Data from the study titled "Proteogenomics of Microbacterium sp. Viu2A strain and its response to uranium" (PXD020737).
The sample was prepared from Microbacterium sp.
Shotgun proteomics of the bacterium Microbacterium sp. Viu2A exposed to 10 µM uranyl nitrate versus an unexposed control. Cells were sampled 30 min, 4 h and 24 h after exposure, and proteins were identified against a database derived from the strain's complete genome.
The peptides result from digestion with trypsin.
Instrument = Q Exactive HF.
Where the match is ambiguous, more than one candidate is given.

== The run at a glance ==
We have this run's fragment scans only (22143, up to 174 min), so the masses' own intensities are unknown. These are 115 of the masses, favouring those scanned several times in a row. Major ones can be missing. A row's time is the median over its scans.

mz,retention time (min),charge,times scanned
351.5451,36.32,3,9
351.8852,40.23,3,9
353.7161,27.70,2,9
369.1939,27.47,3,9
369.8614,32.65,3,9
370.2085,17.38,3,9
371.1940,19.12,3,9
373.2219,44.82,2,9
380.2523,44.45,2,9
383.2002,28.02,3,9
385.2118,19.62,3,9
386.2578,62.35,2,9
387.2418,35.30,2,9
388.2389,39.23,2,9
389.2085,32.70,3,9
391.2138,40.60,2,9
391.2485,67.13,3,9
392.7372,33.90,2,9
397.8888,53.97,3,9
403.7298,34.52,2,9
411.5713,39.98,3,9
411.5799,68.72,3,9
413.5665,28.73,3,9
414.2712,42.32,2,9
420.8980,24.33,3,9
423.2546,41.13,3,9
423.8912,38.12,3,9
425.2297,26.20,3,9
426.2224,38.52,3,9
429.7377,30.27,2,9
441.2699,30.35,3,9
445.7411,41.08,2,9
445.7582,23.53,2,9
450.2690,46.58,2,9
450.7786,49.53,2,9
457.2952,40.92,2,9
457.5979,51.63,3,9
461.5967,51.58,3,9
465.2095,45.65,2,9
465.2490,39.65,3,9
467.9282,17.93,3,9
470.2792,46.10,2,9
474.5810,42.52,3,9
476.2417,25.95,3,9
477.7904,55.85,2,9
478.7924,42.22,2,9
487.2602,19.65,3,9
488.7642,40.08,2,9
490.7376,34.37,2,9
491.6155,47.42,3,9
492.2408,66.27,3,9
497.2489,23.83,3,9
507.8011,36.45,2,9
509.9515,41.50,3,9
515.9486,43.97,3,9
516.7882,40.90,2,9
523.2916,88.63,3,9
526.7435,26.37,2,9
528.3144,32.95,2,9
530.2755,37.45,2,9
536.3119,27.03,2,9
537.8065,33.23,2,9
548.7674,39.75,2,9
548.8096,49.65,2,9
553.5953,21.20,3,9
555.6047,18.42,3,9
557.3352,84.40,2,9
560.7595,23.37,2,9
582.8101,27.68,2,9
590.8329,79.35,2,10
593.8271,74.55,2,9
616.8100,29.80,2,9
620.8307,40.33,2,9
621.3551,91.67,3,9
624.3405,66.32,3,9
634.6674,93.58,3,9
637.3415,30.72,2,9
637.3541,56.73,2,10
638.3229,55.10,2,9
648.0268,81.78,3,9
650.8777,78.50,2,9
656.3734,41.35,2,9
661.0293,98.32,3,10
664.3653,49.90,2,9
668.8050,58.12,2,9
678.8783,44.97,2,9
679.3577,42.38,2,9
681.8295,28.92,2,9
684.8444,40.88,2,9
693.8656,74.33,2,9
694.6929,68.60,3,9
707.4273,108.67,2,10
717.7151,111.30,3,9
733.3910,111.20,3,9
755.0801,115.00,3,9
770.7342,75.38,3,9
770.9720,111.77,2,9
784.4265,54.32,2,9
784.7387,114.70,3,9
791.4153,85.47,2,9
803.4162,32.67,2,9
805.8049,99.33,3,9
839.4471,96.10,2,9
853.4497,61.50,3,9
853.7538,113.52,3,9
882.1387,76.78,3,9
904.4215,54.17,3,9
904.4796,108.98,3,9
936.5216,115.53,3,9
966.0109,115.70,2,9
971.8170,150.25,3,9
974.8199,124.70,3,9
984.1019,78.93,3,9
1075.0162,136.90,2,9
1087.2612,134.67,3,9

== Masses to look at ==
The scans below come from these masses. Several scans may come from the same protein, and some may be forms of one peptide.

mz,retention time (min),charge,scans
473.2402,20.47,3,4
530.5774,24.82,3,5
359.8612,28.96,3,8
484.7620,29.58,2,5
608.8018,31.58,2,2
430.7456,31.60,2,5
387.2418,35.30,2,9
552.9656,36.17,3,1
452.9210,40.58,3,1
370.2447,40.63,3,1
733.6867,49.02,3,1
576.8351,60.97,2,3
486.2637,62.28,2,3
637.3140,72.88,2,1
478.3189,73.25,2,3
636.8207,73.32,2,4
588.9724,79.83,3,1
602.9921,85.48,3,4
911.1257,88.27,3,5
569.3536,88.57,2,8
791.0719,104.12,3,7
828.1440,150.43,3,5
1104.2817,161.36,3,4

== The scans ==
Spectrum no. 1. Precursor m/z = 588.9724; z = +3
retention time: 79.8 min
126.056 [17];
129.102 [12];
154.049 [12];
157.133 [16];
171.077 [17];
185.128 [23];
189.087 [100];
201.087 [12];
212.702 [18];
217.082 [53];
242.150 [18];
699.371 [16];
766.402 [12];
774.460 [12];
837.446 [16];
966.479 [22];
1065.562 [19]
Assigned peaks: 189.087 -> a2, 217.082 -> b2, 185.128 -> internal-AL, 966.479 -> y8, 1065.562 -> y9, 242.150 -> internal-AVA, 837.446 -> y7, 157.133 -> internal-AL-CO, 766.402 -> y6, 129.102 -> y1-H2O, 201.087 -> internal-EA
Call: SEEAVALVEAYAKEQK (0.90)

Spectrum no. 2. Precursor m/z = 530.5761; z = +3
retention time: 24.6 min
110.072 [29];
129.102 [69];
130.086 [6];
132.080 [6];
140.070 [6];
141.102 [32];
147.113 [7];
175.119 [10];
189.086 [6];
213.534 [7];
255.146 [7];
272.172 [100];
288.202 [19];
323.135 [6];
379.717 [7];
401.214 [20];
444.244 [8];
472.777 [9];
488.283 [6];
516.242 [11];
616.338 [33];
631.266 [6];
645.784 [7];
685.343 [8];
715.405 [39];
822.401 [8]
Assigned peaks: 272.172 -> y2, 110.072 -> imm H, 401.214 -> y3, 516.242 -> y4, 175.119 -> y1, 822.401 -> b6, 685.343 -> b5, 645.784 -> y10 2+, 255.146 -> y2-NH3, 631.266 -> y5
Call: LWNDRHHDDEPR (0.99)

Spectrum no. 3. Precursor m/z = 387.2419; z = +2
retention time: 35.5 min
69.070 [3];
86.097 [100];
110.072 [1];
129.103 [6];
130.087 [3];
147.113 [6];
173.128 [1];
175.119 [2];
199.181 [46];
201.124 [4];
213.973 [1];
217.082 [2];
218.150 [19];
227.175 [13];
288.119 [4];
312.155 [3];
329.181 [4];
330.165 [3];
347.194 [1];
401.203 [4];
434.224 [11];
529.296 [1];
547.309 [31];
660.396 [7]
Assigned peaks: 86.097 -> imm L/I, 199.181 -> a2, 547.309 -> y5, 218.150 -> y2, 227.175 -> b2, 434.224 -> y4, 660.396 -> y6, 147.113 -> y1, 129.103 -> y1-H2O, 329.181 -> y3-H2O, 201.124 -> y2-NH3, 401.203 -> internal-LSEA, 288.119 -> internal-SEA, 130.087 -> y1-NH3, 330.165 -> y3-NH3, 217.082 -> internal-SE, 529.296 -> y5-H2O, 347.194 -> y3
Call: ILLSEAK (0.99)

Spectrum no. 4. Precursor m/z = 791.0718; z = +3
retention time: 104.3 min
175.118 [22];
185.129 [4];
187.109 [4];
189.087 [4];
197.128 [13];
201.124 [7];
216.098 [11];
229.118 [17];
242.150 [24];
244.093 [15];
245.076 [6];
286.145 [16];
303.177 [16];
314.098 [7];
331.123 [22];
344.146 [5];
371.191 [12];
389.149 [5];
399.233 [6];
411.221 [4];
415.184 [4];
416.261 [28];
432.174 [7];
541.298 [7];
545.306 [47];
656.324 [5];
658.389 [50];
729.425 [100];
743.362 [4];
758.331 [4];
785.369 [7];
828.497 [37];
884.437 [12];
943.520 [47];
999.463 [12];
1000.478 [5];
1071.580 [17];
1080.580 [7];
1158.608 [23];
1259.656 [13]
Assigned peaks: 729.425 -> y6, 658.389 -> y5, 545.306 -> y4, 943.520 -> y8, 828.497 -> y7, 416.261 -> y3, 242.150 -> b3, 1158.608 -> y10, 175.118 -> y1, 331.123 -> internal-SQD, 229.118 -> internal-VE, 1071.580 -> y9, 303.177 -> y2, 244.093 -> internal-QD, 1259.656 -> y11, 884.437 -> b9, 999.463 -> b10, 371.191 -> b4, 216.098 -> internal-SQ, 432.174 -> internal-TSQD, 201.124 -> internal-VE-CO, 541.298 -> b6, 785.369 -> b8, 245.076 -> internal-DE, 399.233 -> y3-NH3, 656.324 -> b7, 344.146 -> internal-DEV, 415.184 -> internal-EGLD, 185.129 -> internal-AI, 189.087 -> internal-TS
Call: AAVEGLDEVDLTSQDVAIEIQR (0.99)

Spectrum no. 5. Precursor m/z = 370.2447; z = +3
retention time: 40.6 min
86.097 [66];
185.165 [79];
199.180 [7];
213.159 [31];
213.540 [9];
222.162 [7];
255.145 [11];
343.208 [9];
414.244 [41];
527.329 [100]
Assigned peaks: 185.165 -> a2, 86.097 -> imm L/I, 213.159 -> b2
Call: IVVIPQGVRK (0.60)

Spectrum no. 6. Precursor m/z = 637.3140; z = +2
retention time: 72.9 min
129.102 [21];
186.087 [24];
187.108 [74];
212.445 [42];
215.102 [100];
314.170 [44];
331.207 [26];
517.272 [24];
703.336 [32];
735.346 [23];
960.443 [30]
Assigned peaks: 215.102 -> b2, 187.108 -> a2, 314.170 -> b3, 703.336 -> y7, 960.443 -> y9, 331.207 -> y3, 517.272 -> y5
Call: DVVAWADAN(+0.98)GVR (0.85)

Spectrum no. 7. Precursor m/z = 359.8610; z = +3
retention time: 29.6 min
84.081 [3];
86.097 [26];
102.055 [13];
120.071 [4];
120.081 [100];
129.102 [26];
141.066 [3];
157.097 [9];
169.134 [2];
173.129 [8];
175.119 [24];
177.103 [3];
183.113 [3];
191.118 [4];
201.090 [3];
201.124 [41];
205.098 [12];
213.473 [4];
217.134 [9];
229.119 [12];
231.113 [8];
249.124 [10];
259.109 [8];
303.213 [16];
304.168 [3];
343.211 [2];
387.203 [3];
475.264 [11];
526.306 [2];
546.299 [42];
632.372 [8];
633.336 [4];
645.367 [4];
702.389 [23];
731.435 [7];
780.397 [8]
Assigned peaks: 120.081 -> imm F, 546.299 -> y5, 201.124 -> a2, 129.102 -> internal-GV-CO, 175.119 -> y1, 702.389 -> y7, 303.213 -> y2, 102.055 -> imm E, 229.119 -> b2, 205.098 -> internal-FG, 475.264 -> y4, 157.097 -> internal-GV, 645.367 -> y6, 84.081 -> imm K-NH3, 304.168 -> internal-FGV, 177.103 -> internal-FG-CO, 343.211 -> y3-NH3
Call: VEFGVADGKR (0.99)

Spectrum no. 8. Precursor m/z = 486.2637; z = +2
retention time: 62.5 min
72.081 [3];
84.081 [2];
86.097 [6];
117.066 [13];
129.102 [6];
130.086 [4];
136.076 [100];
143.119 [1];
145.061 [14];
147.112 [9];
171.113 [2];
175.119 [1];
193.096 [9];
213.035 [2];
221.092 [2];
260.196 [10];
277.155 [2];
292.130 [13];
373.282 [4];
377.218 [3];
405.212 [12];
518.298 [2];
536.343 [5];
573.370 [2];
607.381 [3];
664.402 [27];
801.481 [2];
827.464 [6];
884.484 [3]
Assigned peaks: 136.076 -> imm Y, 664.402 -> y6, 145.061 -> b2, 117.066 -> a2, 292.130 -> internal-YGA, 405.212 -> internal-GAYL, 260.196 -> y2, 147.112 -> y1, 193.096 -> internal-GY-CO, 827.464 -> y7, 129.102 -> y1-H2O, 86.097 -> imm L/I, 536.343 -> y4, 373.282 -> y3, 130.086 -> y1-NH3, 607.381 -> y5, 884.484 -> y8, 221.092 -> internal-GY, 277.155 -> internal-YL, 84.081 -> imm K-NH3
Call: SGYGAYLLK (0.99)

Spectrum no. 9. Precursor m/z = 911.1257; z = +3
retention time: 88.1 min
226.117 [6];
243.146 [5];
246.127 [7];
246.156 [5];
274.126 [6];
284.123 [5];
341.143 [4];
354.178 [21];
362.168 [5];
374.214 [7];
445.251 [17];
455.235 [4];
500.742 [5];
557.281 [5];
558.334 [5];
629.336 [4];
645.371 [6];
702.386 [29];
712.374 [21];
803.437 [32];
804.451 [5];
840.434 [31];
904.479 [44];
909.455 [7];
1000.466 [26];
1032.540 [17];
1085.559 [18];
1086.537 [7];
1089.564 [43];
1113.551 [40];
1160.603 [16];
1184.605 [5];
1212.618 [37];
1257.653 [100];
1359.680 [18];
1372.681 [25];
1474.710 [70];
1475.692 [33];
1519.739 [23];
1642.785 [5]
Assigned peaks: 1257.653 -> y14, 1474.710 -> b12, 904.479 -> y10, 1089.564 -> y12, 1113.551 -> b9, 1212.618 -> b10, 803.437 -> y9, 840.434 -> b7, 702.386 -> y8, 1000.466 -> b8, 1372.681 -> y15, 1519.739 -> y16, 354.178 -> internal-PAGQ, 712.374 -> b6, 1359.680 -> b11, 1085.559 -> a9, 1032.540 -> y11, 445.251 -> y5, 1160.603 -> y13, 374.214 -> y4, 226.117 -> internal-PAG, 645.371 -> y7, 1642.785 -> b14, 246.156 -> y2, 500.742 -> b8 2+, 558.334 -> y6, 284.123 -> internal-DPA, 557.281 -> b9 2+, 362.168 -> internal-VFD, 341.143 -> internal-DPAG, 629.336 -> y14 2+
Call: NNDRVIQC(+57.02)IVFDPAGQTTGSLAGAAR (0.99)

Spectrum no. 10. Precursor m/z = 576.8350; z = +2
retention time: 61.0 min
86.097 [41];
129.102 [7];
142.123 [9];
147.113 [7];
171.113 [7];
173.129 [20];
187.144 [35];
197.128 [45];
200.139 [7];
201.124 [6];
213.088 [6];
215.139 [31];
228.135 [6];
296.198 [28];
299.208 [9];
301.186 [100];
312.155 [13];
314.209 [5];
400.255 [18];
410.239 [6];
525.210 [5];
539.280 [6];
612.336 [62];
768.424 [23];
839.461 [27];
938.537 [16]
Assigned peaks: 301.186 -> y3, 612.336 -> y6, 197.128 -> b2-H2O, 86.097 -> imm L/I, 187.144 -> a2, 215.139 -> b2, 296.198 -> b3-H2O, 839.461 -> y9, 768.424 -> y8, 173.129 -> internal-TV-CO, 400.255 -> y4, 938.537 -> y10, 312.155 -> internal-VPD, 171.113 -> internal-VA, 147.113 -> y1, 129.102 -> y1-H2O, 213.088 -> internal-PD, 228.135 -> internal-VAG, 201.124 -> internal-TV, 314.209 -> b3
Call: ITVAGVPDVPGK (0.99)

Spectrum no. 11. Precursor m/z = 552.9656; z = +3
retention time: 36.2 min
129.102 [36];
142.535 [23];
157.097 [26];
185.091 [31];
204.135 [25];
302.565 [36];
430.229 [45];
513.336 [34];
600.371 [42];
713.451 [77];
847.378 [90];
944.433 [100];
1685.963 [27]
Assigned peaks: 944.433 -> y9, 847.378 -> y8, 713.451 -> b7, 430.229 -> y4, 600.371 -> b6, 129.102 -> y1-H2O, 185.091 -> internal-PS, 157.097 -> internal-PS-CO, 204.135 -> y2
Call: TVKVTAIPSENSPEGK (0.90)

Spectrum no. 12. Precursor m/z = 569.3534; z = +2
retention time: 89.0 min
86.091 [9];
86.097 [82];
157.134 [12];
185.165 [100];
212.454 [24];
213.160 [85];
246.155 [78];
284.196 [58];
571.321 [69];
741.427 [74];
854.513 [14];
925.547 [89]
Assigned peaks: 185.165 -> a2, 925.547 -> y9, 213.160 -> b2, 86.097 -> imm L/I, 246.155 -> y2, 741.427 -> y7, 571.321 -> y5, 284.196 -> b3, 854.513 -> y8
Call: IVALGLPIDAR (0.99)

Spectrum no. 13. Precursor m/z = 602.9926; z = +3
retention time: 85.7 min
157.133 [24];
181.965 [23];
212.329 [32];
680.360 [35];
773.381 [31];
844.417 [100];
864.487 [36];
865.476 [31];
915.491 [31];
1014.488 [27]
Assigned peaks: 844.417 -> b8, 864.487 -> y8, 680.360 -> y6, 773.381 -> b7
Call: LTGRSEEAVALVEAYAK (0.90)

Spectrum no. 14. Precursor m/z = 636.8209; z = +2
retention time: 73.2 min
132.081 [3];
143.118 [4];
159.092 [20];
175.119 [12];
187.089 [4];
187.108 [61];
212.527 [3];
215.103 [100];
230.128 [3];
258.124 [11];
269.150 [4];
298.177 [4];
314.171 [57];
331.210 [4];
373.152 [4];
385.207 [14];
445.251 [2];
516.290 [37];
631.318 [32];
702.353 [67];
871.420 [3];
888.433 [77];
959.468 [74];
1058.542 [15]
Compared with scan 6, the neutral mass is about 0.99 Da lighter. Shared peaks include scan 6's b2, b3 and y3. Moved by the same mass: scan 6's y5 to 516.290, y7 to 702.353, y9 to 959.468.
Assigned peaks: 215.103 -> b2, 888.433 -> y8, 959.468 -> y9, 702.353 -> y7, 187.108 -> a2, 314.171 -> b3, 516.290 -> y5, 631.318 -> y6, 159.092 -> imm W, 1058.542 -> y10, 385.207 -> b4, 175.119 -> y1, 258.124 -> internal-AW, 331.210 -> y3, 373.152 -> internal-WAD, 230.128 -> internal-AW-CO, 445.251 -> y4
Call: DVVAWADANGVR (0.99)

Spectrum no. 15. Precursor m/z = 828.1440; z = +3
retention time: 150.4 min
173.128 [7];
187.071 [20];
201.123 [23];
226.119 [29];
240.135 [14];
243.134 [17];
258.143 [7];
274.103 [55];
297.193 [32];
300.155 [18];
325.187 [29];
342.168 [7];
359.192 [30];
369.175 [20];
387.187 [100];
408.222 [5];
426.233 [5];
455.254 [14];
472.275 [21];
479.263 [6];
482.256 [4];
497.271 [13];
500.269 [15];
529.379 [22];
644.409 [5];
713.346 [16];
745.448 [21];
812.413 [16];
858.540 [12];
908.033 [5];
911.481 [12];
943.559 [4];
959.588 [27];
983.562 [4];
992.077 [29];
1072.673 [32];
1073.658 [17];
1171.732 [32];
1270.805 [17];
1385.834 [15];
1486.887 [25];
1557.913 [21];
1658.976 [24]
Assigned peaks: 387.187 -> b4, 274.103 -> internal-SGE, 1171.732 -> y10, 1072.673 -> y9, 359.192 -> a4, 226.119 -> internal-PAG, 992.077 -> y19 2+, 325.187 -> internal-PAGV, 959.588 -> y8, 1486.887 -> y13, 1658.976 -> y15, 201.123 -> b2, 529.379 -> y4, 745.448 -> y6, 472.275 -> a5, 1557.913 -> y14, 187.071 -> internal-GE, 369.175 -> b4-H2O, 300.155 -> internal-GEI, 1270.805 -> y11, 243.134 -> internal-EI, 500.269 -> b5, 1385.834 -> y12, 240.135 -> b3-H2O, 497.271 -> internal-PAGVTA, 858.540 -> y7, 258.143 -> b3, 173.128 -> a2, 644.409 -> y5, 426.233 -> internal-PAGVT, 908.033 -> y17 2+, 943.559 -> y18 2+, 482.256 -> b5-H2O, 983.562 -> y19-NH3 2+
Call: LSGEIPAGVTATDVVLTITDLLRK (0.99)

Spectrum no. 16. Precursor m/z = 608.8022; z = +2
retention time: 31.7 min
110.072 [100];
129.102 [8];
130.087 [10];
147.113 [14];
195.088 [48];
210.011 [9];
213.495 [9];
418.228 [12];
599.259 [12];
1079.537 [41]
Assigned peaks: 110.072 -> imm H, 195.088 -> b2, 1079.537 -> y11, 147.113 -> y1, 599.259 -> b6, 418.228 -> y4, 130.087 -> y1-NH3, 129.102 -> y1-H2O
Call: HGADFAVTAAEK (0.90)

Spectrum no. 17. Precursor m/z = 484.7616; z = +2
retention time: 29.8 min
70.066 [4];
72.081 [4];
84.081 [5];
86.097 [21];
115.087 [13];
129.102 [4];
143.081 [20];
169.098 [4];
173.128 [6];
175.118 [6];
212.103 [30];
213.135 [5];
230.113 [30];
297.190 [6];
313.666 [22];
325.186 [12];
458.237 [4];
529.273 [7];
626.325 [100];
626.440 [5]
Assigned peaks: 626.325 -> y6, 212.103 -> b3-H2O, 230.113 -> b3, 313.666 -> y6 2+, 86.097 -> imm L/I, 143.081 -> b2, 115.087 -> a2, 325.186 -> b4-H2O, 529.273 -> y5, 175.118 -> y1, 458.237 -> y4, 169.098 -> internal-PA, 70.066 -> imm P
Call: AASLPAGPER (0.99)

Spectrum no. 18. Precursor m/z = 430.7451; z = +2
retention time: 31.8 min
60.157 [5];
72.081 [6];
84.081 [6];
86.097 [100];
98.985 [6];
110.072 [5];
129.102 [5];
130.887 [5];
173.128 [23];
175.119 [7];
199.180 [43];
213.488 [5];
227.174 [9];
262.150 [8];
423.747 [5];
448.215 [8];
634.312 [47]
Assigned peaks: 86.097 -> imm L/I, 634.312 -> y6, 199.180 -> a2, 227.174 -> b2, 262.150 -> y2, 448.215 -> y4, 175.119 -> y1, 72.081 -> imm V
Call: ILSVGESR (0.98)

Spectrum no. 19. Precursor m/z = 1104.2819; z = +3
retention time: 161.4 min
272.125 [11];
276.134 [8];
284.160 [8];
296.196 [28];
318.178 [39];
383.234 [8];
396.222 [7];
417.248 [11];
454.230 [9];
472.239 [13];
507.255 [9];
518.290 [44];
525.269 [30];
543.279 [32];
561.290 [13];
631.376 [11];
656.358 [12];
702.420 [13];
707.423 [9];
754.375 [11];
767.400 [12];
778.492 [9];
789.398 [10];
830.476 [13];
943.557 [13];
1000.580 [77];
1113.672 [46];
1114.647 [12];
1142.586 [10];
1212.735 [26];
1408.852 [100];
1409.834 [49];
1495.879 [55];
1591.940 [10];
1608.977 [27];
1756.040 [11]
Assigned peaks: none made
Call: unknown

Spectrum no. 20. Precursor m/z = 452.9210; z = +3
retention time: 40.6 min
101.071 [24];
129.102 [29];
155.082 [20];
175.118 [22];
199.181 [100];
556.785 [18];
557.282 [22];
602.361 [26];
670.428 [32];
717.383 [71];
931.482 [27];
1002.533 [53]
Assigned peaks: 199.181 -> a2, 717.383 -> y6, 931.482 -> y8, 602.361 -> y5, 101.071 -> imm Q, 175.118 -> y1, 557.282 -> y10-NH3 2+, 556.785 -> y10-H2O 2+
Call: ILQADVDEVKAR (0.90)

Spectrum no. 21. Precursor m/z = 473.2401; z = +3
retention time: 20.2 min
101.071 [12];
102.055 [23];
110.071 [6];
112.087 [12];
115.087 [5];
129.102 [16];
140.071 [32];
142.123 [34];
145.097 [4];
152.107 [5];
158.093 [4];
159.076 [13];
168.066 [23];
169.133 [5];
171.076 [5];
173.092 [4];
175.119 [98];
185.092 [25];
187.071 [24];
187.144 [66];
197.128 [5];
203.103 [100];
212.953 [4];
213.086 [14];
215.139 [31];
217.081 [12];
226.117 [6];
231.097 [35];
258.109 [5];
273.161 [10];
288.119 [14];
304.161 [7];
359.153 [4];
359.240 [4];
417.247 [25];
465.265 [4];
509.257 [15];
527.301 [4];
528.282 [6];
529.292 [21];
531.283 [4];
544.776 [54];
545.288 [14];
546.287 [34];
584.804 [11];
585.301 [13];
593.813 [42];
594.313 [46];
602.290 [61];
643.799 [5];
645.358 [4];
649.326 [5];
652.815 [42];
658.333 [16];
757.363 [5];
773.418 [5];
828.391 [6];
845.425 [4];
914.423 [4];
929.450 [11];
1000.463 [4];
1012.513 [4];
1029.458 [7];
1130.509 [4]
Assigned peaks: 175.119 -> y1, 187.144 -> a2, 602.290 -> y11 2+, 544.776 -> y10 2+, 652.815 -> y12 2+, 215.139 -> b2, 509.257 -> y9 2+, 288.119 -> internal-TDA, 112.087 -> imm R-NH3, 929.450 -> y8-NH3, 273.161 -> y4 2+, 828.391 -> y7-NH3, 197.128 -> b2-H2O, 258.109 -> internal-DAA, 757.363 -> y6-NH3, 527.301 -> y4-H2O, 158.093 -> y1-NH3, 359.153 -> internal-TDAA, 845.425 -> y7
Call: ITDAATANDVRDR (0.99)
Likely co-fragmented peptide: TEEQRQVEIER [z=3] - 231.097 -> b2, 304.161 -> y2, 417.247 -> y3, 546.287 -> y4, 645.358 -> y5, 773.418 -> y6, 1000.463 -> b8

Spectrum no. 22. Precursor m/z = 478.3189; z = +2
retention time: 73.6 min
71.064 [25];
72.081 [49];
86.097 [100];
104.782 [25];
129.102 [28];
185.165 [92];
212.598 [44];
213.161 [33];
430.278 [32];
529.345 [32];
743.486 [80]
Assigned peaks: 86.097 -> imm L/I, 185.165 -> a2, 743.486 -> y7, 72.081 -> imm V, 213.161 -> b2, 430.278 -> y4, 529.345 -> y5
Call: VLTLVIAAR (0.90)

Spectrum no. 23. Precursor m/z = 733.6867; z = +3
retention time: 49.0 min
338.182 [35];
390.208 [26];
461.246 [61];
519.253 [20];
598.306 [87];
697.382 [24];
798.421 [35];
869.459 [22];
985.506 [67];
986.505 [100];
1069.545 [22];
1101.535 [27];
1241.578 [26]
Assigned peaks: 598.306 -> y6, 461.246 -> y5, 338.182 -> b3, 798.421 -> y8, 1241.578 -> y13, 390.208 -> y4, 1069.545 -> y11, 869.459 -> y9
Call: TVHTAYGLDGDAEATVHAGTGR (0.90)

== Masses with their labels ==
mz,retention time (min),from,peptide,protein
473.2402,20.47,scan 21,ITDAATANDVRDR,Glucose-6-phosphate dehydrogenase assembly protein OpcA (A0ACD4BA87)
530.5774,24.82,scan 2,LWNDRHHDDEPR,"2,5-diketo-D-gluconic acid reductase (A0A4Y4B5M7)"
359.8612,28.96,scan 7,VEFGVADGKR,Cold shock domain-containing protein (A0ACD4B3U5)
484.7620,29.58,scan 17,AASLPAGPER,FAD-dependent oxidoreductase (A0AAJ5VEQ5)
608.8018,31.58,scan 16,HGADFAVTAAEK,murE
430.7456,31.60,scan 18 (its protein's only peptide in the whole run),ILSVGESR,Cytochrome C5 (A0ACD4B6C8) (rests on one peptide)
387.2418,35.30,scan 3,ILLSEAK,Aconitate hydratase A (A0AAD3X587)
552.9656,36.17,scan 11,TVKVTAIPSENSPEGK,Aconitate hydratase A (A0AAD3X587)
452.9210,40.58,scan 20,ILQADVDEVKAR,dnaG
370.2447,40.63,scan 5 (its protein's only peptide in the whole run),IVVIPQGVRK (uncertain),"ABC transporter permease (A0A2T7W7P2), if the peptide is right (rests on one peptide)"
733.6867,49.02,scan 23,TVHTAYGLDGDAEATVHAGTGR,Aspartate kinase (A0ACD4B3Z8)
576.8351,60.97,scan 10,ITVAGVPDVPGK,Aspartate kinase (A0ACD4B3Z8)
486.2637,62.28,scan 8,SGYGAYLLK,rfbA
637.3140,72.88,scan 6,DVVAWADAN(+0.98)GVR,"2,5-diketo-D-gluconic acid reductase (A0A4Y4B5M7)"
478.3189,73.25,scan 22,VLTLVIAAR,Glucose-6-phosphate dehydrogenase assembly protein OpcA (A0ACD4BA87)
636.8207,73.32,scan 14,DVVAWADANGVR,"2,5-diketo-D-gluconic acid reductase (A0A4Y4B5M7)"
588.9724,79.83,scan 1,SEEAVALVEAYAKEQK,Aconitate hydratase A (A0AAD3X587)
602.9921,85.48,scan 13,LTGRSEEAVALVEAYAK,Aconitate hydratase A (A0AAD3X587)
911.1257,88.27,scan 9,NNDRVIQC(+57.02)IVFDPAGQTTGSLAGAAR,Septum formation-related domain-containing protein (A0AAD3X7P6)
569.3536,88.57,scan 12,IVALGLPIDAR,DNA starvation/stationary phase protection protein (A0ACD4B1F5)
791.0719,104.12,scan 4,AAVEGLDEVDLTSQDVAIEIQR,DNA starvation/stationary phase protection protein (A0ACD4B1F5)
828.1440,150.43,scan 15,LSGEIPAGVTATDVVLTITDLLRK,Aconitate hydratase A (A0AAD3X587)
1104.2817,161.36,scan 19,unassigned,-

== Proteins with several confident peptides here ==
- Scans 1, 3, 11, 13 and 15: 5 peptides of Aconitate hydratase A (F6W70_08850, A0AAD3X587, Microbacterium maritypicum). These scans cover residues 250-273, 325-344, 380-386 and 895-910 of its 944 residues.
- Scans 2, 6 and 14: 2 peptides of 2,5-diketo-D-gluconic acid reductase (MLI01_06650, A0A4Y4B5M7, Microbacterium maritypicum). These scans cover residues 76-87 and 172-183 of its 278 residues.
- Scans 4 and 12: 2 peptides of DNA starvation/stationary phase protection protein (NMQ05_09340, A0ACD4B1F5, Microbacterium maritypicum). These scans cover residues 75-85 and 125-146 of its 161 residues.
- Scans 10 and 23: 2 peptides of Aspartate kinase (NMQ05_13965, A0ACD4B3Z8, Microbacterium maritypicum). These scans cover residues 274-285 and 405-426 of its 426 residues.
- Scans 21 and 22: 2 peptides of Glucose-6-phosphate dehydrogenase assembly protein OpcA (NMQ05_08020, A0ACD4BA87, Microbacterium maritypicum). These scans cover residues 32-40 and 141-153 of its 311 residues.